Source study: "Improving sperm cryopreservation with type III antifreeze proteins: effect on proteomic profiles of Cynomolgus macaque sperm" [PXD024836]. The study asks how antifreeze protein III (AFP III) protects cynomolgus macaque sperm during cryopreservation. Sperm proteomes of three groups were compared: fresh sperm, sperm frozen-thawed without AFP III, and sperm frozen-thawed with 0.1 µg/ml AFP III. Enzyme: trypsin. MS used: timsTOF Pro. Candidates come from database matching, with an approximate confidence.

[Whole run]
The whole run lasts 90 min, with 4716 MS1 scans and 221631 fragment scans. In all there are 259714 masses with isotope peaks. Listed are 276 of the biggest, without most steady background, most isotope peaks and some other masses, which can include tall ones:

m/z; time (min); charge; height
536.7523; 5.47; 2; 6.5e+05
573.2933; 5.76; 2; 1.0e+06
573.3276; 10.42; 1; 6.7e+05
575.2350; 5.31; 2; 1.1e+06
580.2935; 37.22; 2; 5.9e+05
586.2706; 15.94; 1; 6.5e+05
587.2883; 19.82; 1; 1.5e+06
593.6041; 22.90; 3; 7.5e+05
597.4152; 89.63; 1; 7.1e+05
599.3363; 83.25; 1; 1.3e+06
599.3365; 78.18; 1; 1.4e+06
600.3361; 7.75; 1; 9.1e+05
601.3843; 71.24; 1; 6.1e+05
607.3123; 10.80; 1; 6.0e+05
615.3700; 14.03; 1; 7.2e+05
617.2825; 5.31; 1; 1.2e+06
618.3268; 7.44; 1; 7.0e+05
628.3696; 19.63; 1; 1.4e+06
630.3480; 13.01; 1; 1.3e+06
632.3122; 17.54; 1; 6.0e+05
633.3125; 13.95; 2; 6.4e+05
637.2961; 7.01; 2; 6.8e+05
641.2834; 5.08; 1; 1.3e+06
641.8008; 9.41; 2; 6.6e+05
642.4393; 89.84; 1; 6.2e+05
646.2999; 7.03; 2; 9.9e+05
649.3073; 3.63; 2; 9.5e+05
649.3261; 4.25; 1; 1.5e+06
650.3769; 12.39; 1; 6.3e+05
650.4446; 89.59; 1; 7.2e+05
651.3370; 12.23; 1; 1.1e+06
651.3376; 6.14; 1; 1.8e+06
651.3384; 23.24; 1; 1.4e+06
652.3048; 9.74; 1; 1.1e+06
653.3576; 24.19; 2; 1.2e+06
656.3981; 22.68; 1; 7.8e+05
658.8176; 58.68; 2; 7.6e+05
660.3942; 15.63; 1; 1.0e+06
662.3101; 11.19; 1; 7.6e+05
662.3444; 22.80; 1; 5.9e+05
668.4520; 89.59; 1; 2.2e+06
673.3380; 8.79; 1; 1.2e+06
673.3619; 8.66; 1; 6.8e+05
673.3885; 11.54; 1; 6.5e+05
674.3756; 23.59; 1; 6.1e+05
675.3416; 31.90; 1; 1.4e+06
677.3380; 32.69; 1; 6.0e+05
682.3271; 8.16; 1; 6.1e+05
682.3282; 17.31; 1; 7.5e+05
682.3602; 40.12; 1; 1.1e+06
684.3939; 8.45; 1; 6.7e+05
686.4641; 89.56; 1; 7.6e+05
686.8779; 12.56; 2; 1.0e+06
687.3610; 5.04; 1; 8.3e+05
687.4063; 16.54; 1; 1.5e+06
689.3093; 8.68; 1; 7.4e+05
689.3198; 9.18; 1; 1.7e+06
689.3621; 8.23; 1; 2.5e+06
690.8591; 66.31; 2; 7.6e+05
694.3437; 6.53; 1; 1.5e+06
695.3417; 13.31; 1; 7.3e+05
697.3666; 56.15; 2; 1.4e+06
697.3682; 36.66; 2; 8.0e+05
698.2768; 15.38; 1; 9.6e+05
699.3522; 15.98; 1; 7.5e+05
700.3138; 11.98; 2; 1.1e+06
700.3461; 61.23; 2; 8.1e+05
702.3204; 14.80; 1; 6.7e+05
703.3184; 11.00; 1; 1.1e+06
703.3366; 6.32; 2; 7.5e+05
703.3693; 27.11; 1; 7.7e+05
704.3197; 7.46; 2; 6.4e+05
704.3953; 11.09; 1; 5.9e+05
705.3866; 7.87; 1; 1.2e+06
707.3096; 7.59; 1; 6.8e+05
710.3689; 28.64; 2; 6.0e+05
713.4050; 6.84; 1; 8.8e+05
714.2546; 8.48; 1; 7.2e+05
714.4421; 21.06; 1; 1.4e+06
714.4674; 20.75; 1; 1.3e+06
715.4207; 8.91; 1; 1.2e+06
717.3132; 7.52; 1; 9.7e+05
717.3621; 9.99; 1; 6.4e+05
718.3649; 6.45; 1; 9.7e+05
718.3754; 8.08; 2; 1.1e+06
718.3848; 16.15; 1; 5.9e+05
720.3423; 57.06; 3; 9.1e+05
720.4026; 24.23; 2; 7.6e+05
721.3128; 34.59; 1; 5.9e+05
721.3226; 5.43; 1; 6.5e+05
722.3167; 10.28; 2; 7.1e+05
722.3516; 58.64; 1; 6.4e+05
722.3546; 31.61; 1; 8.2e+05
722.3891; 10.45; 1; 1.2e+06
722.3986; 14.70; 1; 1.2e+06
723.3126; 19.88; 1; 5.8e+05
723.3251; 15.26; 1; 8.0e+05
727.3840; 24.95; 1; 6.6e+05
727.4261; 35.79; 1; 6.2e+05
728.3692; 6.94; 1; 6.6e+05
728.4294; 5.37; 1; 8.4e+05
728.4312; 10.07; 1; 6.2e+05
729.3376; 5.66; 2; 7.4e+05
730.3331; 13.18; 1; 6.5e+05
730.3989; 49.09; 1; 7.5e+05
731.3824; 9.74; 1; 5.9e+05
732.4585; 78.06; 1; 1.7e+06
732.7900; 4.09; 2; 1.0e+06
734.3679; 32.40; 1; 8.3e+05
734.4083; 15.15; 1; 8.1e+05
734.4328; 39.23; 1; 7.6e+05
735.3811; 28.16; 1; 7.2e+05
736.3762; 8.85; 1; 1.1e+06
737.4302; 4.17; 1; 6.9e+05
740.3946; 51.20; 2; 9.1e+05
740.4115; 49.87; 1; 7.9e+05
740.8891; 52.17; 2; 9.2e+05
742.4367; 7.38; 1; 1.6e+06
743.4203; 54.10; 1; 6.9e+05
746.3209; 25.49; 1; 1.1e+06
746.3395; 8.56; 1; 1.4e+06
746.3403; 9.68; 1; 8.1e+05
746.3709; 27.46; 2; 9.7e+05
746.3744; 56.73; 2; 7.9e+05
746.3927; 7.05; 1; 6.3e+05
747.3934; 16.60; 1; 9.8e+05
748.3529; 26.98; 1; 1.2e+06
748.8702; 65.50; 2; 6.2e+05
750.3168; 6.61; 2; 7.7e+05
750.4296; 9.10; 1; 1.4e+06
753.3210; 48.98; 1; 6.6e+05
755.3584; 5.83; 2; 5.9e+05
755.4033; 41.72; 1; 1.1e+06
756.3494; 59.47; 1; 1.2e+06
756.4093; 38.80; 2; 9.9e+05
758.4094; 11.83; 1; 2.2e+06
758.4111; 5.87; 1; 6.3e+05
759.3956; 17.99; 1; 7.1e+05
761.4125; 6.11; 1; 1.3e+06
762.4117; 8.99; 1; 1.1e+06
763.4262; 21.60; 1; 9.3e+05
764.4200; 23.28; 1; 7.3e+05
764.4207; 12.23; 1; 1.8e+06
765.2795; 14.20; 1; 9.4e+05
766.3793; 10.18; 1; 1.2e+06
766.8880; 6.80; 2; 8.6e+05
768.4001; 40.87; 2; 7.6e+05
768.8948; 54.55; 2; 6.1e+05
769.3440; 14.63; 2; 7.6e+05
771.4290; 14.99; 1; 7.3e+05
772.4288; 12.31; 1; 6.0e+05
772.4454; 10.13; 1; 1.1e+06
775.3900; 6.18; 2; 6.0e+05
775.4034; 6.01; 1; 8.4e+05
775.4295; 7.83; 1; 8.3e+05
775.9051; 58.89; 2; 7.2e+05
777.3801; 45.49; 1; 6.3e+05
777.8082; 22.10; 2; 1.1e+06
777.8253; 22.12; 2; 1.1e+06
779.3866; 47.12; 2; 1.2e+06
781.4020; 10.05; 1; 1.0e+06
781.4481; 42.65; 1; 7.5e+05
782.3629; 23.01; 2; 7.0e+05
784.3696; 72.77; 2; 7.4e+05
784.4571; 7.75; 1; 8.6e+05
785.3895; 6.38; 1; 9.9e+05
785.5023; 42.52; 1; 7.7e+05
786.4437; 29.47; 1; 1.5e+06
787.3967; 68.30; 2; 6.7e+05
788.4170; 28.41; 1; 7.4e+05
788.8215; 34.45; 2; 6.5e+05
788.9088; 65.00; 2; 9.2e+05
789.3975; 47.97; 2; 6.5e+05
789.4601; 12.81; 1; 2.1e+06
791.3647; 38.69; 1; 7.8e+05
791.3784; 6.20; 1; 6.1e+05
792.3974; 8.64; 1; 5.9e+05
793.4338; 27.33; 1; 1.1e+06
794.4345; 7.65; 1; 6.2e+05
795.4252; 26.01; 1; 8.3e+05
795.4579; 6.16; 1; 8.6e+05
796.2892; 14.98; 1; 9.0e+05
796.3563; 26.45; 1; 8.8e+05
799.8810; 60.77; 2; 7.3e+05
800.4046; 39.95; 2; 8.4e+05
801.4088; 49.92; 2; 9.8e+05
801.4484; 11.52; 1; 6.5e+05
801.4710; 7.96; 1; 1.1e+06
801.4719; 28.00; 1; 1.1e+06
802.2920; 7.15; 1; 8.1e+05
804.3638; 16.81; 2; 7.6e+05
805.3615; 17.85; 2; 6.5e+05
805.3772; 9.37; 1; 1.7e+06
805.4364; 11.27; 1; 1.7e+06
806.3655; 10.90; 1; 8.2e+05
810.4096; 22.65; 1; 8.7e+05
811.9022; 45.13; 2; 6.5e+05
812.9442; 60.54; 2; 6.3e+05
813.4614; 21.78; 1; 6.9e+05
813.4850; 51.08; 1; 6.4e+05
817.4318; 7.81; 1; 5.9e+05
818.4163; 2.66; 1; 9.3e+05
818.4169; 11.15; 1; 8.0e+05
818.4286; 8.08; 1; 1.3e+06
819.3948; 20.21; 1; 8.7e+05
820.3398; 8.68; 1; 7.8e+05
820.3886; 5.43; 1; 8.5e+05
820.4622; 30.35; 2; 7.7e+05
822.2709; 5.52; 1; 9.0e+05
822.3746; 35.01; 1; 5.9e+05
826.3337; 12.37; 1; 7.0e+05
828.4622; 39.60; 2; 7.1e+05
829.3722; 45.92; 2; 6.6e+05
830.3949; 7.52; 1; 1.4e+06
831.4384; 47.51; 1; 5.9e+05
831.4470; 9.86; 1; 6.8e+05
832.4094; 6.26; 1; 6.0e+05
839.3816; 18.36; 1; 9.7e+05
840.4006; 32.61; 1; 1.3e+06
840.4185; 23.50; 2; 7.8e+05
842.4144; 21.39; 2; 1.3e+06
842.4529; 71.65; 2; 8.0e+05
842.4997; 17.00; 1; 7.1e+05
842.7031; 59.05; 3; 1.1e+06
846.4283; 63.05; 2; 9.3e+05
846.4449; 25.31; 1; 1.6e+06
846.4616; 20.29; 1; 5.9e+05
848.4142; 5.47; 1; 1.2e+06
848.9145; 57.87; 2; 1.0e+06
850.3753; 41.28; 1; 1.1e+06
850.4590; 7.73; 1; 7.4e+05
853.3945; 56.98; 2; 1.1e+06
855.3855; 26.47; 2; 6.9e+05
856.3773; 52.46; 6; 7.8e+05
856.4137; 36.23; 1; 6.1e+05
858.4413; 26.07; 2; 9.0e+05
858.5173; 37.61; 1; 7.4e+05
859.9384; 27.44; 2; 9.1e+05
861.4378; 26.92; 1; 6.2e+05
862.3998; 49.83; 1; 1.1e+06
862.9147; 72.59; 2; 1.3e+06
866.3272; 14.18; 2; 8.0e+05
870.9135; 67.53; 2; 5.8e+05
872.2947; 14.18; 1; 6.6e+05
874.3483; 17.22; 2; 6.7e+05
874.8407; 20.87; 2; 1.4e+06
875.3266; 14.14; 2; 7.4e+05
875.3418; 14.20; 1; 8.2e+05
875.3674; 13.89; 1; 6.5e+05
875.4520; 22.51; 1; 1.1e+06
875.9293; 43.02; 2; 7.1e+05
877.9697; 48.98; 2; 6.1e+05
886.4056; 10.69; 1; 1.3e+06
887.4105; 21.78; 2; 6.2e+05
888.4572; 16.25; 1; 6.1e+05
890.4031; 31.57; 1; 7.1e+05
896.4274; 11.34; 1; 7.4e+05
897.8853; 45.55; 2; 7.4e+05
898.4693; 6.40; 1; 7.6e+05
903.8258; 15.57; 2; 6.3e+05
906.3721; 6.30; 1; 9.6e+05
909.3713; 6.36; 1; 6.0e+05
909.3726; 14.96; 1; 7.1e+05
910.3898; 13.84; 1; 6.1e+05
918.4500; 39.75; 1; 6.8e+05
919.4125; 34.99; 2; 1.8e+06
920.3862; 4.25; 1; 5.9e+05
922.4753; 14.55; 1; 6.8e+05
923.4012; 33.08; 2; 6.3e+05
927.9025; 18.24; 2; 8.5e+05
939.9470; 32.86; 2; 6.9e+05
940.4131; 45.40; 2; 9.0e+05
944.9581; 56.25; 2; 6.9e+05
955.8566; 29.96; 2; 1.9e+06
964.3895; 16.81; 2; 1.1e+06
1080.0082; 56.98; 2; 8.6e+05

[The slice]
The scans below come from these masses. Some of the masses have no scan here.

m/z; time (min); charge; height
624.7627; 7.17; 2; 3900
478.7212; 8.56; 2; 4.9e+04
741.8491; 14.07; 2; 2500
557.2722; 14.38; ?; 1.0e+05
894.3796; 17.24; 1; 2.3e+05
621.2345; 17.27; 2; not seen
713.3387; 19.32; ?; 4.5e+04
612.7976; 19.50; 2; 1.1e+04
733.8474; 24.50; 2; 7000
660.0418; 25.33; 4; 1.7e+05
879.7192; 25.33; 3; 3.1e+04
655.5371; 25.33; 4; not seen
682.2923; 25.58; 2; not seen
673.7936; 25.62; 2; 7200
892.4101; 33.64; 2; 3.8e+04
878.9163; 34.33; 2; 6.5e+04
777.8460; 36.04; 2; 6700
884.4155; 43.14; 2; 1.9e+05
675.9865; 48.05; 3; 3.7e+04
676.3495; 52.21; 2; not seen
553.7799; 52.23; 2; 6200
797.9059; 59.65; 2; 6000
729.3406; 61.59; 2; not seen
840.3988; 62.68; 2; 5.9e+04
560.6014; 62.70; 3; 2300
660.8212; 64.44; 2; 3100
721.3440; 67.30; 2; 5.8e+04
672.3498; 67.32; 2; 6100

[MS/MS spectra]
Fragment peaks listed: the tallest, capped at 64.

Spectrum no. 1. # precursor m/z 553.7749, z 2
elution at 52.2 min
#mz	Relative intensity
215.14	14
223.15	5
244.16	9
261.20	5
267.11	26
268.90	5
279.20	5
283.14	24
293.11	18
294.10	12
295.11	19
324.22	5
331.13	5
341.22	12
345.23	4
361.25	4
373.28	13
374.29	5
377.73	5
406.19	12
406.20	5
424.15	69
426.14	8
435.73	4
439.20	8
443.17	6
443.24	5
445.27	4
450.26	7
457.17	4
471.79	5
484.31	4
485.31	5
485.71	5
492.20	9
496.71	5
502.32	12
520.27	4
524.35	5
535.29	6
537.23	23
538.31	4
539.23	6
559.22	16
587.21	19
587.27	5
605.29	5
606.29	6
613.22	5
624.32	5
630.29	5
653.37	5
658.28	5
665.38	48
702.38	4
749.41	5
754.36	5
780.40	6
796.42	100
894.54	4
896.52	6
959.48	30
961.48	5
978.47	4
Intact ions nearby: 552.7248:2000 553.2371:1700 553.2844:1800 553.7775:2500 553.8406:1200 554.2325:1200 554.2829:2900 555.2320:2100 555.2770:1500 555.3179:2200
Sequence: FYMYELLK - uncertain or FYMYEILK - uncertain
Leucine and isoleucine cannot be told apart here.
Interpreted peaks for the first candidate: 283.14 [a2] | 373.28 [y3] | 424.15 [int. MYE] | 484.31 [y4-H2O] | 502.32 [y4] | 537.23 [int. MYEL] | 587.21 [int. YMYE] | 665.38 [y5] | 796.42 [y6] | 959.48 [y7]

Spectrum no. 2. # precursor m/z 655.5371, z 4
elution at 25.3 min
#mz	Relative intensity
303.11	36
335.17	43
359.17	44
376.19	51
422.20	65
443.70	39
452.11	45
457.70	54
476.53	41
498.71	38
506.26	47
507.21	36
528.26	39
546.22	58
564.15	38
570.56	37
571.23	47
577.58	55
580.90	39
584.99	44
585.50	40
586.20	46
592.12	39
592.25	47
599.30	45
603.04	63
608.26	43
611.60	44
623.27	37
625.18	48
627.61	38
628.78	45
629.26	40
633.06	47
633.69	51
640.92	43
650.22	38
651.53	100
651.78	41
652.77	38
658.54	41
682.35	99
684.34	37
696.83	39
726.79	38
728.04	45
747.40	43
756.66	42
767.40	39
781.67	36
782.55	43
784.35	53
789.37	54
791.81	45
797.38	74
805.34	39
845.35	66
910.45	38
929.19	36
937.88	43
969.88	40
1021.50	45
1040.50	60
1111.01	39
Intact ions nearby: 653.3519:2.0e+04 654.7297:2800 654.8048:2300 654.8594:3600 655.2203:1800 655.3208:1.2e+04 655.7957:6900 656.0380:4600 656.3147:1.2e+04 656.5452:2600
Sequence: RSDKGE(-h2o)EQC(cam)QDHQELDFISGMK - outside chance or RSDKGEE(-h2o)QC(cam)QDHQELDFISGMK - outside chance or RS(-h2o)DKGEEQC(cam)QDHQELDFISGMK - outside chance or RSD(-h2o)KGEEQC(cam)QDHQELDFISGMK - outside chance
The peaks do not settle the modification site.
Interpreted peaks for the first candidate: 359.17 [b3] | 422.20 [y4] | 570.56 [b14+++] | 592.25 [b10-NH3++] | 608.26 [b15+++] | 682.35 [y6] | 726.79 [b12++] | 784.35 [b7] | 797.38 [y7] | 845.35 [y14-H2O++] | 910.45 [y8] | 1021.50 [y9-H2O]

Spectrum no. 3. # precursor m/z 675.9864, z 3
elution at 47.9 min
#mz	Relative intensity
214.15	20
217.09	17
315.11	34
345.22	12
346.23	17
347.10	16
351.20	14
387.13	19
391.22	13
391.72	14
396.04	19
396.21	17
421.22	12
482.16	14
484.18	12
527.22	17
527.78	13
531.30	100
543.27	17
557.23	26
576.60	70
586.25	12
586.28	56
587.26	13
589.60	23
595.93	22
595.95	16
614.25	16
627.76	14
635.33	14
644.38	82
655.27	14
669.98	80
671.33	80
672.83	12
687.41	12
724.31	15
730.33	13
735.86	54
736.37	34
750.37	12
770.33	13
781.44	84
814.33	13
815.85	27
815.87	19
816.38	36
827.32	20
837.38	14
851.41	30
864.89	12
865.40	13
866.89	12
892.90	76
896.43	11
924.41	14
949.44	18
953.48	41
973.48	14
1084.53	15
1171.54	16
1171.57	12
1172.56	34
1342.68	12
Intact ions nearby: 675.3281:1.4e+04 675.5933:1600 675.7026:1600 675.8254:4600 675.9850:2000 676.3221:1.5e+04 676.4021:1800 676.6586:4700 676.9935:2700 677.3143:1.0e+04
Sequence: QIGPC(cam)EGISMGDHLWVAR - secure
Interpreted peaks: 214.15 [a2] | 315.11 [int. GPC(cam)] | 345.22 [y3] | 347.10 [int. C(cam)EG] | 391.22 [y6++] | 396.21 [b4] | 531.30 [y4] | 557.23 [int. PC(cam)EGI] | 576.60 [y15+++] | 586.28 [y10++] | 644.38 [y5] | 669.98 [precursor-H2O+++] | 671.33 [y12++] | 724.31 [b7-H2O] | 735.86 [y13++] | 781.44 [y6] | 815.87 [y14++] | 816.38 [y14++ isotope] | 837.38 [b8-H2O] | 892.90 [y16++] | 924.41 [b9-H2O] | 949.44 [y17++] | 953.48 [y8] | 1084.53 [y9] | 1171.57 [y10]

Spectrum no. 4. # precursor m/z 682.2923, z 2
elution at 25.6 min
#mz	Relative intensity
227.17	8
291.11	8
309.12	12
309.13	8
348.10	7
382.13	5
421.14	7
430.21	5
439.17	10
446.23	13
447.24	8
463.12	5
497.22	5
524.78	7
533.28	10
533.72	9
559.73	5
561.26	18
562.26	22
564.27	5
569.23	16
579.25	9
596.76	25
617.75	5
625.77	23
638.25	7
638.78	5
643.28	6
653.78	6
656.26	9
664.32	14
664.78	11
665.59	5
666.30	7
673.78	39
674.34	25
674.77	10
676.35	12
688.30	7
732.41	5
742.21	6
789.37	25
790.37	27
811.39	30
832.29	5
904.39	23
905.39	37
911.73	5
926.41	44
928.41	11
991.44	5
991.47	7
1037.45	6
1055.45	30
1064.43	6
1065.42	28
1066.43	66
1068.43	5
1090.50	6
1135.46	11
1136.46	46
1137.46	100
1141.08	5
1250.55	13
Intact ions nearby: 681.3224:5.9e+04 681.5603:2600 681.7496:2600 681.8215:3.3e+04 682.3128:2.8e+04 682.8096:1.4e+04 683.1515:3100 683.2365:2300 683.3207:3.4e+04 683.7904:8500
Sequence: GNHEDFMMNLR - secure
Interpreted peaks: 291.11 [b3-H2O] | 309.13 [b3] | 382.13 [int. HED] | 421.14 [b4-NH3] | 533.28 [y4] | 596.76 [y9++] | 653.78 [y10++] | 664.32 [y5] | 673.78 [precursor-NH3++] | 811.39 [y6] | 926.41 [y7] | 1037.45 [y8-H2O] | 1055.45 [y8]
Looks chimeric with: ILAC(cam)DDLDEAAR/2 at m/z 681.31, with 227.17 [b2] | 561.26 [y5] | 674.34 [y6] | 789.37 [y7] | 904.39 [y8] | 1064.43 [y9] | 1135.46 [y10]

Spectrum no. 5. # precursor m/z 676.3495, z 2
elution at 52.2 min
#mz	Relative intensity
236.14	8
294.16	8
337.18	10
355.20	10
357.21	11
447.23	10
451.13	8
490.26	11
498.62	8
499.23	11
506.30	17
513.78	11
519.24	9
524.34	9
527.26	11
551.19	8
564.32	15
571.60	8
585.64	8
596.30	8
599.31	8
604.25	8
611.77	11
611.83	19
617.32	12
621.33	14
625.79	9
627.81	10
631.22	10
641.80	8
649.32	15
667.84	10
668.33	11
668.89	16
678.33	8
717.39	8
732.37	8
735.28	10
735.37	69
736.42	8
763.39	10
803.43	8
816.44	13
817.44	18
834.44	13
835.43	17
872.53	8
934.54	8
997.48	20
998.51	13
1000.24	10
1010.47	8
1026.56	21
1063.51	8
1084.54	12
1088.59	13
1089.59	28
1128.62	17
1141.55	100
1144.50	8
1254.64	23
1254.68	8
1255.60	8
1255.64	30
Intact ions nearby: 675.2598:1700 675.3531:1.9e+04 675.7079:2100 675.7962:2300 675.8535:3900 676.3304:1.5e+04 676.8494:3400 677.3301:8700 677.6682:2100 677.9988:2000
Sequence: PLGSYVNDFLAR - secure
Interpreted peaks: 337.18 [b4-H2O] | 355.20 [b4] | 506.30 [y4] | 599.31 [b6-H2O] | 617.32 [b6] | 621.33 [y5] | 627.81 [y11++] | 667.84 [precursor-NH3++] | 735.37 [y6] | 816.44 [y7-H2O] | 834.44 [y7] | 1084.54 [y9] | 1141.55 [y10] | 1254.64 [y11] | 1255.64 [y11 isotope]

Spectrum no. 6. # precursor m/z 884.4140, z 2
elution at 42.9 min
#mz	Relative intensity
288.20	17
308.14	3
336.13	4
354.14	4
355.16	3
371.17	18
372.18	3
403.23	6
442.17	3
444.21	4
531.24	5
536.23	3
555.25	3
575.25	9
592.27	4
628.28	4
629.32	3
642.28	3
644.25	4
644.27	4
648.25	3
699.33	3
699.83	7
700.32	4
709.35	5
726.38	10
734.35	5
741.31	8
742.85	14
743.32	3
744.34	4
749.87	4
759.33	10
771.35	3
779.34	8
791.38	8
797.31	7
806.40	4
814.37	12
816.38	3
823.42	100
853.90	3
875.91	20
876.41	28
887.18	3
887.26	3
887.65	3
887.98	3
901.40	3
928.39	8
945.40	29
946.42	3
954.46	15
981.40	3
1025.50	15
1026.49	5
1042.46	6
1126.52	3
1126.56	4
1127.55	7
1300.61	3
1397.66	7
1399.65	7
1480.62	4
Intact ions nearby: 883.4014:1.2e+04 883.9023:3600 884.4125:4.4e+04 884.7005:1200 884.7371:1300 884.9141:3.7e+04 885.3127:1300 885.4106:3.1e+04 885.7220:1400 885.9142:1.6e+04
Sequence: WPSPSSTAMPPPEDLR - secure
Interpreted peaks: 288.20 [y2] | 371.17 [b3] | 403.23 [y3] | 444.21 [int. PSSTA] | 536.23 [int. PPPED] | 555.25 [b5] | 575.25 [int. PSSTAM] | 629.32 [y5] | 642.28 [b6] | 699.33 [y13++] | 709.35 [y6-NH3] | 726.38 [y6] | 734.35 [y14-NH3++] | 742.85 [y14++] | 743.32 [b7] | 791.38 [y15++] | 806.40 [y7-NH3] | 814.37 [b8] | 823.42 [y7] | 875.91 [precursor-NH3++] | 876.41 [precursor-NH3++ isotope] | 945.40 [b9] | 954.46 [y8] | 1025.50 [y9] | 1042.46 [b10] | 1126.56 [y10] | 1300.61 [y12] | 1397.66 [y13] | 1480.62 [b14]

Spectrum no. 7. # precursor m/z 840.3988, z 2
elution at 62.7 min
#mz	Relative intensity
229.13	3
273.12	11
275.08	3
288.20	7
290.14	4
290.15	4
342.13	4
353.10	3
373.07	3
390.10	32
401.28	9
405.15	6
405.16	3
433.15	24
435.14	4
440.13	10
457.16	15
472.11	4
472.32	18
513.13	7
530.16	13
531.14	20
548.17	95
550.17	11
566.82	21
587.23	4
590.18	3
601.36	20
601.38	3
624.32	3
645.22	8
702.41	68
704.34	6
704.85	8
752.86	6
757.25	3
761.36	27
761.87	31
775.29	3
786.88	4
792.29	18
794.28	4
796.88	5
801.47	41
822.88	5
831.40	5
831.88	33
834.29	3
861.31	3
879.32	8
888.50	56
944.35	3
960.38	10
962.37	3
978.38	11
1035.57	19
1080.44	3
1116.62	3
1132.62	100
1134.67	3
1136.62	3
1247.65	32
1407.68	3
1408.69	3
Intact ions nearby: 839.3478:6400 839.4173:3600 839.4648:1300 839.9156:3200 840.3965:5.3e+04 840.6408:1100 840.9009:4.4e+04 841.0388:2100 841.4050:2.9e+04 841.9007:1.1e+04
Sequence: SANC(cam)DPFSVTEALIR - secure
Interpreted peaks: 273.12 [b3] | 275.08 [int. NC(cam)] | 288.20 [y2] | 390.10 [int. NC(cam)D] | 401.28 [y3] | 433.15 [b4] | 472.32 [y4] | 530.16 [b5-H2O] | 531.14 [b5-NH3] | 548.17 [b5] | 566.82 [y10++] | 601.36 [y5] | 624.32 [y11++] | 645.22 [b6] | 702.41 [y6] | 704.34 [y12++] | 704.85 [y12++ isotope] | 761.36 [y13++] | 761.87 [y13++ isotope] | 792.29 [b7] | 796.88 [y14++] | 801.47 [y7] | 831.40 [precursor-H2O++] | 831.88 [precursor-NH3++] | 861.31 [b8-H2O] | 879.32 [b8] | 888.50 [y8] | 960.38 [b9-H2O] | 978.38 [b9] | 1035.57 [y9] | 1132.62 [y10] | 1247.65 [y11] | 1407.68 [y12] | 1408.69 [y12 isotope]

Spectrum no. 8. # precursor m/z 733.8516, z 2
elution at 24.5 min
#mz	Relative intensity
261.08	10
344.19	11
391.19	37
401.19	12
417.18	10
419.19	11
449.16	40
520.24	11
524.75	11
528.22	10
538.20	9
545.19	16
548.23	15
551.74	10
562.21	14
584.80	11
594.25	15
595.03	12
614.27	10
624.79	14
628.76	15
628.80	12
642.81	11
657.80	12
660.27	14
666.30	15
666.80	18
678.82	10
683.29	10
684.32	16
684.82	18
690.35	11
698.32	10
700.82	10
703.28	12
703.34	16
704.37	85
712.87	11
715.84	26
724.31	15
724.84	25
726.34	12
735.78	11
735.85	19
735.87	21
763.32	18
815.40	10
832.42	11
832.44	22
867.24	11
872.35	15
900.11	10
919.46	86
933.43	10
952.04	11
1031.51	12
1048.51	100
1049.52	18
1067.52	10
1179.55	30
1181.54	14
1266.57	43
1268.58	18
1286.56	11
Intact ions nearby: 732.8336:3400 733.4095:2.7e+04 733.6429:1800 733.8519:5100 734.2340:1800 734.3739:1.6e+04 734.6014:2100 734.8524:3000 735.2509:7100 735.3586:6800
Sequence: VTSMESQTDDIIK - secure
Interpreted peaks: 449.16 [int. TSME] | 520.24 [a5] | 524.75 [y9++] | 548.23 [b5] | 624.79 [y11-H2O++] | 684.32 [y12++] | 684.82 [y12++ isotope] | 704.37 [y6] | 724.84 [precursor-H2O++] | 763.32 [b7] | 815.40 [y7-NH3] | 832.44 [y7] | 919.46 [y8] | 1048.51 [y9] | 1179.55 [y10] | 1266.57 [y11]

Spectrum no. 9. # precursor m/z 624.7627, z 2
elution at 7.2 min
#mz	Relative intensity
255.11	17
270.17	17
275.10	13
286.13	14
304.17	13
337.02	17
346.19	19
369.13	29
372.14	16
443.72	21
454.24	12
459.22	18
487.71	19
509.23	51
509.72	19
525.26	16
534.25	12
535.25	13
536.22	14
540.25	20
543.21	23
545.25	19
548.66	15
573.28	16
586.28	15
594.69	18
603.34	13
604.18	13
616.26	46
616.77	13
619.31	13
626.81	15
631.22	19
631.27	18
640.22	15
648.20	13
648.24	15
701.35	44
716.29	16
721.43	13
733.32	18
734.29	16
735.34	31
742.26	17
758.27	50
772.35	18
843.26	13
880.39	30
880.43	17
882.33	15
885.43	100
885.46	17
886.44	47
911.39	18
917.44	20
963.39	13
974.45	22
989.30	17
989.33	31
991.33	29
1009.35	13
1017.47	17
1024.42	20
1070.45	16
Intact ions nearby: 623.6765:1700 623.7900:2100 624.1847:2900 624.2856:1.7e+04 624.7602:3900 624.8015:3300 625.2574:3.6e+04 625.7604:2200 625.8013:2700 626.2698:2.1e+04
Sequence: C(cam)AHFDNDEIK - secure
Interpreted peaks: 369.13 [b3] | 509.23 [y8++] | 616.26 [precursor-NH3++] | 631.22 [b5] | 716.29 [y6-NH3] | 733.32 [y6] | 843.26 [b7-NH3] | 880.39 [y7] | 989.33 [b8]

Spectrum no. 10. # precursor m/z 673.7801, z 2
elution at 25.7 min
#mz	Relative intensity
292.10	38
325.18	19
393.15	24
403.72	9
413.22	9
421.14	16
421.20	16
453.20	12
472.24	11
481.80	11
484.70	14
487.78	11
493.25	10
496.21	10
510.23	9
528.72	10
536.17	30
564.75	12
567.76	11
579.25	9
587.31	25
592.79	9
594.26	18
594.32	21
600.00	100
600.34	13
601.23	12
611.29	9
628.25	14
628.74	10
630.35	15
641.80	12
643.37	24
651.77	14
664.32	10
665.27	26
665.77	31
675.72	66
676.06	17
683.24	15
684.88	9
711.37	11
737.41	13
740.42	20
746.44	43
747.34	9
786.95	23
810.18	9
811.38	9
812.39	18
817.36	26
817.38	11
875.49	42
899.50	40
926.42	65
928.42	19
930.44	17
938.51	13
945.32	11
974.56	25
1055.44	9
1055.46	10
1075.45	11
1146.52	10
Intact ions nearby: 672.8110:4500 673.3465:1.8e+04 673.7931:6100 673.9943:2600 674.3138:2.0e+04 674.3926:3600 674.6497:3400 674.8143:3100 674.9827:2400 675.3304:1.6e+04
Compared with scan 4, the neutral mass is about 17.02 Da lighter. Recurring here: scan 4's y5, y6, y7 and y8.
Sequence: GN(-nh3)HEDFMMNLR - uncertain
Interpreted peaks: 292.10 [b3] | 393.15 [a4] | 421.14 [b4] | 536.17 [b5] | 664.32 [y5] | 665.27 [precursor-NH3++] | 665.77 [precursor-NH3++ isotope] | 683.24 [b6] | 811.38 [y6] | 926.42 [y7] | 945.32 [b8] | 1055.46 [y8]

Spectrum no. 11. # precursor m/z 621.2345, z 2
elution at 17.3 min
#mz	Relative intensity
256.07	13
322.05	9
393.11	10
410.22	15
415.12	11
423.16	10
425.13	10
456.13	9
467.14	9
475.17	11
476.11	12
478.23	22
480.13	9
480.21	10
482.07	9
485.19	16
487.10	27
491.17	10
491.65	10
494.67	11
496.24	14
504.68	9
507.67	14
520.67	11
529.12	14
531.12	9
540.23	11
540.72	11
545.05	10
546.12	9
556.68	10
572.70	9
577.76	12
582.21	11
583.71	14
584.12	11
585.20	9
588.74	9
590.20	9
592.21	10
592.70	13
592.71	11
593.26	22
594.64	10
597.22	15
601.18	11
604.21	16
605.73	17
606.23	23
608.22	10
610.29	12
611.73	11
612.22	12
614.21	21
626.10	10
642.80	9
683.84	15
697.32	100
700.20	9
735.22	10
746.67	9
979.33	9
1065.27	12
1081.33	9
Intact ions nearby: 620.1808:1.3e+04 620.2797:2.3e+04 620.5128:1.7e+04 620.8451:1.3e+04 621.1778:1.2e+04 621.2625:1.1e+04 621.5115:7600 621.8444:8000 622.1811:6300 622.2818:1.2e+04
Sequence: no reliable match

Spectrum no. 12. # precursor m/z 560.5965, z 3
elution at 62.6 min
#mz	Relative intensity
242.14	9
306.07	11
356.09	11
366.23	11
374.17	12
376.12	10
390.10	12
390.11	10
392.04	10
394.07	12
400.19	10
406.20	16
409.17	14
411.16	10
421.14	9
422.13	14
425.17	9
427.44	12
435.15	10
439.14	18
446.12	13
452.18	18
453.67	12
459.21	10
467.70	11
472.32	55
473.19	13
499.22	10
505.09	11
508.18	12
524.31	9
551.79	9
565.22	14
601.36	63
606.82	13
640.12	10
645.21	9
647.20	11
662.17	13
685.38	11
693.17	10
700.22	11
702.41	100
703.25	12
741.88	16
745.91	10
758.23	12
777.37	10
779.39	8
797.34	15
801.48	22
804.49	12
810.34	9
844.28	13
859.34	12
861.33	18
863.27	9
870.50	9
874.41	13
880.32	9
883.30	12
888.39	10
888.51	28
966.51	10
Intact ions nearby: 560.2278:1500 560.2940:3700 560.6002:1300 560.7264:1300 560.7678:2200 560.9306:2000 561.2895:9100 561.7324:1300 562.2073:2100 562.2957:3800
Same neutral mass as scan 7, at another charge and at about the same time. The peaks in common include scan 7's b6, y4, y5, y6, y7 and y8.
Sequence: SANC(cam)DPFSVTEALIR - probable
Interpreted peaks: 390.10 [int. NC(cam)D] | 472.32 [y4] | 601.36 [y5] | 645.21 [b6] | 685.38 [y6-NH3] | 702.41 [y6] | 801.48 [y7] | 870.50 [y8-H2O] | 888.51 [y8]

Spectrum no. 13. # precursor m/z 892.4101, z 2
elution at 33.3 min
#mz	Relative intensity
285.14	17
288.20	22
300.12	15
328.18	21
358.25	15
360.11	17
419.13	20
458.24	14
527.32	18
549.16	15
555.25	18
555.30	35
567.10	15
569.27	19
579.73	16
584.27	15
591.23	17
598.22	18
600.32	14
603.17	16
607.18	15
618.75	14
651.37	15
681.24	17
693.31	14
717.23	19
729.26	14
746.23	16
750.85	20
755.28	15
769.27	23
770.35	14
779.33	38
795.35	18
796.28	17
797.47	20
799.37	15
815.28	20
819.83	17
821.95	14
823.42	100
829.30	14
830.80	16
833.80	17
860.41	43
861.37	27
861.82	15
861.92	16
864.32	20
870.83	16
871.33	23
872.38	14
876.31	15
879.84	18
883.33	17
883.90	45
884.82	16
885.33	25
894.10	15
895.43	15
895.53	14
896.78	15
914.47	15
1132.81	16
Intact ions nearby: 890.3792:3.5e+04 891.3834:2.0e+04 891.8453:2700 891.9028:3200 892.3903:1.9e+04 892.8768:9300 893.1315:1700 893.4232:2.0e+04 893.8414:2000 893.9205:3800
Compared with scan 6, this peptide measures about 15.99 Da heavier. Recurring here: scan 6's b5, y2 and y7. Shifted by that mass, divided by the ion's charge: that scan's y14++ to 750.85, y15++ to 799.37.
Sequence: WPSPSSTAM(ox)PPPEDLR - probable
Interpreted peaks: 288.20 [y2] | 555.25 [b5] | 750.85 [y14++] | 799.37 [y15++] | 823.42 [y7] | 860.41 [precursor-CH4SO++] | 883.90 [precursor-NH3++]

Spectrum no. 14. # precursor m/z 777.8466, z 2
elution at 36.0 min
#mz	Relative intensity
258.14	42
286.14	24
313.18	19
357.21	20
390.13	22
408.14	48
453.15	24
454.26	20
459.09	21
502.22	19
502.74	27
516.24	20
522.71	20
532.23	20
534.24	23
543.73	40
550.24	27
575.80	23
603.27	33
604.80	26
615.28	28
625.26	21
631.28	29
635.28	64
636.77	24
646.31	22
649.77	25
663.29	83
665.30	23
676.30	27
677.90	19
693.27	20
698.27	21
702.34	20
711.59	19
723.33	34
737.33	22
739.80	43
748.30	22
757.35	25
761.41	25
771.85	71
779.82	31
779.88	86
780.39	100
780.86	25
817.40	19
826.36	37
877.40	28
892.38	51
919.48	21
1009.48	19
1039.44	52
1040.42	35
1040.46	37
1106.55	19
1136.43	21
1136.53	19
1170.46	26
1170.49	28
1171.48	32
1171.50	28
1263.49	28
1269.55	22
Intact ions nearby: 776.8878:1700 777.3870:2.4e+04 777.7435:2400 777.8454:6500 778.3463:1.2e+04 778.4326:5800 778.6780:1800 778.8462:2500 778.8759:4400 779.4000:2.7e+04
Sequence: GDIVMFEGATEEEK - probable
Interpreted peaks: 258.14 [a3] | 286.14 [b3] | 516.24 [b5] | 635.28 [y5] | 892.38 [y8] | 1039.44 [y9] | 1170.49 [y10] | 1171.48 [y10 isotope] | 1269.55 [y11]

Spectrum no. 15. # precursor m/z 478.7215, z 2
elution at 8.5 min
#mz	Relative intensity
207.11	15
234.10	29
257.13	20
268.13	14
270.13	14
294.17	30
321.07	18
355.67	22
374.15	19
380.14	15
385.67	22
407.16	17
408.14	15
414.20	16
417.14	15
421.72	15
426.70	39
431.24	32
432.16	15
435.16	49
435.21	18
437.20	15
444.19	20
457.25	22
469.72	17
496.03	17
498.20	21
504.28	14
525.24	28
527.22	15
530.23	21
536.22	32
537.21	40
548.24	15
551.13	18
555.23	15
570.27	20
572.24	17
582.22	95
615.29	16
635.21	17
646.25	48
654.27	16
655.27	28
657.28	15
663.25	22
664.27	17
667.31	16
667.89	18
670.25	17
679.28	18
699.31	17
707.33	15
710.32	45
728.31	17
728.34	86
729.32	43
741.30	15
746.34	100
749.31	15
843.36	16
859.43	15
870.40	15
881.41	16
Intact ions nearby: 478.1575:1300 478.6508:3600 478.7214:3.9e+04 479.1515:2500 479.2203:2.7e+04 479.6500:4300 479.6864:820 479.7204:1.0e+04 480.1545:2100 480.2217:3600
Sequence: unknown

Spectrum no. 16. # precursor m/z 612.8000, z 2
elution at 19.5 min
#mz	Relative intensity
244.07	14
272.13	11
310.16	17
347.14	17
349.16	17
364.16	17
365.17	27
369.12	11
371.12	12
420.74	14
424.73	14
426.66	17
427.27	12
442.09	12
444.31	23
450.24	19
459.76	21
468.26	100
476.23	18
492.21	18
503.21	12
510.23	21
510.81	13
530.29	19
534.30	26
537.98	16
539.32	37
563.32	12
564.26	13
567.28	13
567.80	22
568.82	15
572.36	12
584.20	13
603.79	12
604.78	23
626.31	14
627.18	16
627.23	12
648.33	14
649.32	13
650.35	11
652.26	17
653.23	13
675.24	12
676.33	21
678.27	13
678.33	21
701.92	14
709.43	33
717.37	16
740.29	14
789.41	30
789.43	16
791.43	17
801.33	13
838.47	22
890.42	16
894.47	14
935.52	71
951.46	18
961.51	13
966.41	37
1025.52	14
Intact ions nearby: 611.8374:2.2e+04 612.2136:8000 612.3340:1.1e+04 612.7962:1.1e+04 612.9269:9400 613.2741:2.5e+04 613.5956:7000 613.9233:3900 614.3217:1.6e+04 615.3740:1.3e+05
Sequence: C(cam)EPEHQALLK - secure
Interpreted peaks: 364.16 [int. PEH] | 369.12 [b3-H2O] | 426.66 [b7++] | 444.31 [y4] | 450.24 [int. HQAL] | 468.26 [y8++] | 492.21 [int. PEHQ] | 572.36 [y5] | 603.79 [precursor-H2O++] | 653.23 [b5] | 676.33 [int. PEHQAL] | 709.43 [y6] | 838.47 [y7] | 935.52 [y8]

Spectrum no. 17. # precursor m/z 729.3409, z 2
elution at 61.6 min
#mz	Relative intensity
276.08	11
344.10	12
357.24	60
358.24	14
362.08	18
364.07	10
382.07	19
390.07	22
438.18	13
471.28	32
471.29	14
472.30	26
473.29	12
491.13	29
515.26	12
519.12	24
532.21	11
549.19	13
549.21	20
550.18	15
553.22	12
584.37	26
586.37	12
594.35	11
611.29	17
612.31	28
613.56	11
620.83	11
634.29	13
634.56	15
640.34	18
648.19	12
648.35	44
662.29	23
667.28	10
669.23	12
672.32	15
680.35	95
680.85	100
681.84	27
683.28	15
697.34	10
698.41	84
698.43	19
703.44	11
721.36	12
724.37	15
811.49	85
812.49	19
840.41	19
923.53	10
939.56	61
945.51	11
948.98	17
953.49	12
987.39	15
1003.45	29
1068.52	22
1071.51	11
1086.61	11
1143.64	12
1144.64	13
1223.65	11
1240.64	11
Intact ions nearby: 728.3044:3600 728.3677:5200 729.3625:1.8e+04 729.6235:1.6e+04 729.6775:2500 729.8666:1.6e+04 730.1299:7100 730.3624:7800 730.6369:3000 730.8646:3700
Sequence: M(ox)S(ph)GFQINLNPLK - secure
Interpreted peaks: 357.24 [y3] | 471.29 [y4] | 491.13 [a4] | 519.12 [b4] | 549.21 [b5-H3PO4] | 584.37 [y5] | 662.29 [b6-H3PO4] | 680.35 [precursor-H3PO4++] | 680.85 [precursor-H3PO4++ isotope] | 697.34 [precursor-CH4SO++] | 698.41 [y6] | 811.49 [y7] | 939.56 [y8] | 987.39 [b8] | 1003.45 [b9-H3PO4] | 1086.61 [y9] | 1143.64 [y10] | 1144.64 [y10 isotope]

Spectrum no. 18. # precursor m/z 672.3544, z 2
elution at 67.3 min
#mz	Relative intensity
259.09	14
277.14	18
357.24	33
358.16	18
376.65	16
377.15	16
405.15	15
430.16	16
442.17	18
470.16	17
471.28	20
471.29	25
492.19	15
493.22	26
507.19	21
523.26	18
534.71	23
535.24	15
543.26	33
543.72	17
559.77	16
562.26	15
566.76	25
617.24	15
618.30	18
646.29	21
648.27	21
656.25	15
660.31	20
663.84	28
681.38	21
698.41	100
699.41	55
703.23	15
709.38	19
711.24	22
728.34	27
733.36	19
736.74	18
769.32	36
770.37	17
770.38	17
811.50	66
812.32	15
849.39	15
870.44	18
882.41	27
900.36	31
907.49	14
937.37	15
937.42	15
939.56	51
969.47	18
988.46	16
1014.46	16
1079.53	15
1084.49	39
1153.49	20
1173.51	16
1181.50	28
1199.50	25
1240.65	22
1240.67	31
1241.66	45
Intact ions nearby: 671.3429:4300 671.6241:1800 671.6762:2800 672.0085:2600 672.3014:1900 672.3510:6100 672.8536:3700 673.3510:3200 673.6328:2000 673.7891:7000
Sequence: MS(-h2o)GFQINLNPLK - outside chance
Interpreted peaks: 357.24 [y3] | 405.15 [b4] | 471.29 [y4] | 618.30 [a6] | 646.29 [b6] | 663.84 [precursor-NH3++] | 681.38 [y6-NH3] | 698.41 [y6] | 811.50 [y7] | 939.56 [y8] | 969.47 [b9-H2O]

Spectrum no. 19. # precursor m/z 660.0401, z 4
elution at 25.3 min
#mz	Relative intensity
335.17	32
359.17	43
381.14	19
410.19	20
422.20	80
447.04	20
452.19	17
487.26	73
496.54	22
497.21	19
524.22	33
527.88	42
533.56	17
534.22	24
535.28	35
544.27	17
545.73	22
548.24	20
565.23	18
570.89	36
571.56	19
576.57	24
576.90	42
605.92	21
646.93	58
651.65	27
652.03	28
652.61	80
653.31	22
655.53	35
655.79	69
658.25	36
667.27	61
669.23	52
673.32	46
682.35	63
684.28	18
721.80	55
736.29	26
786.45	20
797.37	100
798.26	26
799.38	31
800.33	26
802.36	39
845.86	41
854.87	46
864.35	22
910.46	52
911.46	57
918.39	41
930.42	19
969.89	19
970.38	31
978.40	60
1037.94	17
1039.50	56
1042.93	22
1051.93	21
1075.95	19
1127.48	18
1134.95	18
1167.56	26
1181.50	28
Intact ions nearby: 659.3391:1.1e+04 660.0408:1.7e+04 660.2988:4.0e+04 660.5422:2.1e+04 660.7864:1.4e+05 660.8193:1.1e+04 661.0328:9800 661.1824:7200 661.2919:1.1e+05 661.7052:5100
Sequence: RSDKGEEQC(cam)QDHQELDFISGMK - secure
Interpreted peaks: 335.17 [y3] | 359.17 [b3] | 422.20 [y4] | 487.26 [b4] | 533.56 [b13+++] | 535.28 [y5] | 544.27 [b5] | 545.73 [b9++] | 576.57 [b14+++] | 576.90 [b14+++ isotope] | 652.61 [b16+++] | 655.53 [precursor-H2O++++] | 655.79 [precursor-NH3++++] | 658.25 [b11-H2O++] | 667.27 [b11++] | 673.32 [b6] | 682.35 [y6] | 797.37 [y7] | 802.36 [b7] | 845.86 [y14-NH3++] | 864.35 [b14++] | 910.46 [y8] | 911.46 [y8 isotope] | 918.39 [y15++] | 930.42 [b8] | 969.89 [b16-NH3++] | 978.40 [b16++] | 1039.50 [y9] | 1042.93 [b17-H2O++] | 1051.93 [b17++] | 1075.95 [y18++] | 1167.56 [y10]

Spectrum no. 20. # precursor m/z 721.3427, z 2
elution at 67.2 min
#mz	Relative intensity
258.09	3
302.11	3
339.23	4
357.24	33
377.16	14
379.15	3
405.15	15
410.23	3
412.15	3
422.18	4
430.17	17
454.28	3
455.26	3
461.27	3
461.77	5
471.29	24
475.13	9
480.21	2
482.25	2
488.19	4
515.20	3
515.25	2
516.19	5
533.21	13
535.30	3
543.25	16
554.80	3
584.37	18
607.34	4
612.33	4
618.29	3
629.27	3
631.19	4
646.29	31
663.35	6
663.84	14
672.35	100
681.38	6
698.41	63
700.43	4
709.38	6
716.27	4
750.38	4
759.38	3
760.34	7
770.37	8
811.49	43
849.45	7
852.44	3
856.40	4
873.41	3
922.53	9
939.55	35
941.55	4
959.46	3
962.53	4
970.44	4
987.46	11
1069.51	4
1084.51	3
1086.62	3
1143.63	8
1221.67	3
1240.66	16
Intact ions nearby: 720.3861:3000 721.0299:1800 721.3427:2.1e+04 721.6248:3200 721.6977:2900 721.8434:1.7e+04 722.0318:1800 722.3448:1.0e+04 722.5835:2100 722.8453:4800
Compared with scan 17, the neutral mass is about 16.00 Da lighter. Recurring here: that scan's y3, y4, y5, y6, y7, y8, y9 and y10.
Sequence: MS(ph)GFQINLNPLK - probable
Interpreted peaks: 258.09 [b3-H3PO4] | 357.24 [y3] | 405.15 [b4-H3PO4] | 461.77 [y8-NH3++] | 471.29 [y4] | 533.21 [b5-H3PO4] | 535.30 [y9-NH3++] | 584.37 [y5] | 631.19 [b5] | 646.29 [b6-H3PO4] | 672.35 [precursor-H3PO4++] | 681.38 [y6-NH3] | 698.41 [y6] | 760.34 [b7-H3PO4] | 811.49 [y7] | 873.41 [b8-H3PO4] | 922.53 [y8-NH3] | 939.55 [y8] | 987.46 [b9-H3PO4] | 1084.51 [b10-H3PO4] | 1086.62 [y9] | 1143.63 [y10]

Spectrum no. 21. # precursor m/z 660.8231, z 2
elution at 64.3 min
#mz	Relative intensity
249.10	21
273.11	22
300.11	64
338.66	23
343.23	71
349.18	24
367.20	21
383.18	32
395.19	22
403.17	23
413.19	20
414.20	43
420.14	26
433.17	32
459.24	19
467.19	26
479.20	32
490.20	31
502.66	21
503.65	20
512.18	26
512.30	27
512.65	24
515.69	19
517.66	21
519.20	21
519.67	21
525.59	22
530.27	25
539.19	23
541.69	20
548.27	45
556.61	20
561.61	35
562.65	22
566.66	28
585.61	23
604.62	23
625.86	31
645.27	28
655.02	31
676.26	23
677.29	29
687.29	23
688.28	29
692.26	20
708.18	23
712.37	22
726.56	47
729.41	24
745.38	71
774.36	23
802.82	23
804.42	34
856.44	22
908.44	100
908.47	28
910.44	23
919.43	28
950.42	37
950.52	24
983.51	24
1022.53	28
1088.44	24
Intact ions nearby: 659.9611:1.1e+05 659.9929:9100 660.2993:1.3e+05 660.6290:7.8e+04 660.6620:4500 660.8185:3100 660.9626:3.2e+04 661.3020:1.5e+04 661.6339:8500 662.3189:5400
Sequence: PDSLYEC(cam)LPVK - uncertain
Interpreted peaks: 343.23 [y3] | 395.19 [b4-H2O] | 687.29 [b6-H2O] | 745.38 [y6] | 908.44 [y7]

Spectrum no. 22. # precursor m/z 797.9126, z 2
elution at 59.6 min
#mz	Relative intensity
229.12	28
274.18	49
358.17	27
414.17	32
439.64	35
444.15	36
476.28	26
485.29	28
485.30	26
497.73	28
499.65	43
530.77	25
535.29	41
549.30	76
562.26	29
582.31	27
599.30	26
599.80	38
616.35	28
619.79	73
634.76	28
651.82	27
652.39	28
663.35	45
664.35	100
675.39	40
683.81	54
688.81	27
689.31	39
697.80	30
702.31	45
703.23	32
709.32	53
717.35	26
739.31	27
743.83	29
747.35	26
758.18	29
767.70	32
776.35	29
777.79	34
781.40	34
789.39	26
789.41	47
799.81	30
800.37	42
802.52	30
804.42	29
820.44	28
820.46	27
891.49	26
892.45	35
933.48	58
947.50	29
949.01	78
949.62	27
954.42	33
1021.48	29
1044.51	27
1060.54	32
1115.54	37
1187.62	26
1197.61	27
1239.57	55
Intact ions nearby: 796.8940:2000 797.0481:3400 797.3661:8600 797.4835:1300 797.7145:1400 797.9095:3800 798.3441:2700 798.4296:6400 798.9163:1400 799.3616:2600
Sequence: LQGVHQGAGFQDIPK - outside chance
Interpreted peaks: 530.77 [y10++] | 535.29 [b5] | 599.30 [y11++] | 599.80 [y11++ isotope] | 619.79 [b12++] | 663.35 [b6] | 789.41 [precursor-NH3++] | 804.42 [y7] | 1060.54 [y10]

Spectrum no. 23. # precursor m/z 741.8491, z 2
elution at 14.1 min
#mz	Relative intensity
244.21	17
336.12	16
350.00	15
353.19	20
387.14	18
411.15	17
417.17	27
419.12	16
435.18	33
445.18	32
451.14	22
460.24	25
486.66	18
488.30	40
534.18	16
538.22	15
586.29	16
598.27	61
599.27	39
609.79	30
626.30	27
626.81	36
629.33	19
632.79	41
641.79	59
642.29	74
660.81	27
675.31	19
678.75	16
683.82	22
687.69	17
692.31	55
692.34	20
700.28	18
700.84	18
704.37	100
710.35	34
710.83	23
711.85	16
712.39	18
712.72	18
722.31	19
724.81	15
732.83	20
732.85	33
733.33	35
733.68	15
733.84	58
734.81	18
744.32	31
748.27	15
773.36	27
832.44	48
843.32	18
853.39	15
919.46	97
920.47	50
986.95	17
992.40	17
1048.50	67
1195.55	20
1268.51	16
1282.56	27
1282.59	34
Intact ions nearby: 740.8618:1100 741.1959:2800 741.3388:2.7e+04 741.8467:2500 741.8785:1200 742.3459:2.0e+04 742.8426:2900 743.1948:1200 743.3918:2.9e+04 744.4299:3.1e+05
Relative to scan 8, this peptide measures about 16.00 Da heavier. Shared peaks include that scan's y6, y7, y8 and y9. Moved by the same mass, divided by the ion's charge: scan 8's y10 to 1195.55, y11 to 1282.59, y12++ to 692.31.
Sequence: VTSM(ox)ESQTDDIIK - secure
Interpreted peaks: 336.12 [int. TSM(ox)] | 417.17 [b4-H2O] | 435.18 [b4] | 451.14 [int. SM(ox)ES] | 460.24 [y8++] | 488.30 [y4] | 598.27 [y10++] | 609.79 [y11-CH4SO++] | 632.79 [y11-H2O++] | 641.79 [y11++] | 642.29 [y11++ isotope] | 683.82 [y12-NH3++] | 692.31 [y12++] | 704.37 [y6] | 732.85 [precursor-H2O++] | 733.33 [precursor-NH3++] | 733.84 [precursor-NH3++ isotope] | 832.44 [y7] | 919.46 [y8] | 1048.50 [y9] | 1195.55 [y10] | 1282.59 [y11]

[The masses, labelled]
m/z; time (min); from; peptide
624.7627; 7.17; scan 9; C(cam)AHFDNDEIK
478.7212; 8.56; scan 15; unassigned
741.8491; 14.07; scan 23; VTSM(ox)ESQTDDIIK
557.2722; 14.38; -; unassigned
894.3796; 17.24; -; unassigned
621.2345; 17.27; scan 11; unassigned
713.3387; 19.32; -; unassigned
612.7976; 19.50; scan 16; C(cam)EPEHQALLK
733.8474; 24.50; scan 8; VTSMESQTDDIIK
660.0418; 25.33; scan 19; RSDKGEEQC(cam)QDHQELDFISGMK
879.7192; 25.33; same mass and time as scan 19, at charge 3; RSDKGEEQC(cam)QDHQELDFISGMK
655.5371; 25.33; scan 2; RSDKGE(-h2o)EQC(cam)QDHQELDFISGMK (only a guess)
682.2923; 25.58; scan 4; GNHEDFMMNLR
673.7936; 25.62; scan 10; GN(-nh3)HEDFMMNLR (uncertain)
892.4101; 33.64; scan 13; WPSPSSTAM(ox)PPPEDLR
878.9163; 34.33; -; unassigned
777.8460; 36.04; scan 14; GDIVMFEGATEEEK
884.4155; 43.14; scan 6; WPSPSSTAMPPPEDLR
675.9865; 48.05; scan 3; QIGPC(cam)EGISMGDHLWVAR
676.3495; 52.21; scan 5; PLGSYVNDFLAR
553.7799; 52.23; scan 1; FYMYELLK (I or L uncertain)
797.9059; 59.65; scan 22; LQGVHQGAGFQDIPK (only a guess)
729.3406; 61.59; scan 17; M(ox)S(ph)GFQINLNPLK
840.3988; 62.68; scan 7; SANC(cam)DPFSVTEALIR
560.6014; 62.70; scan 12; SANC(cam)DPFSVTEALIR
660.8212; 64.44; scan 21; PDSLYEC(cam)LPVK (only a guess)
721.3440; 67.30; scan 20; MS(ph)GFQINLNPLK
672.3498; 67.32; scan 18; MS(-h2o)GFQINLNPLK (only a guess)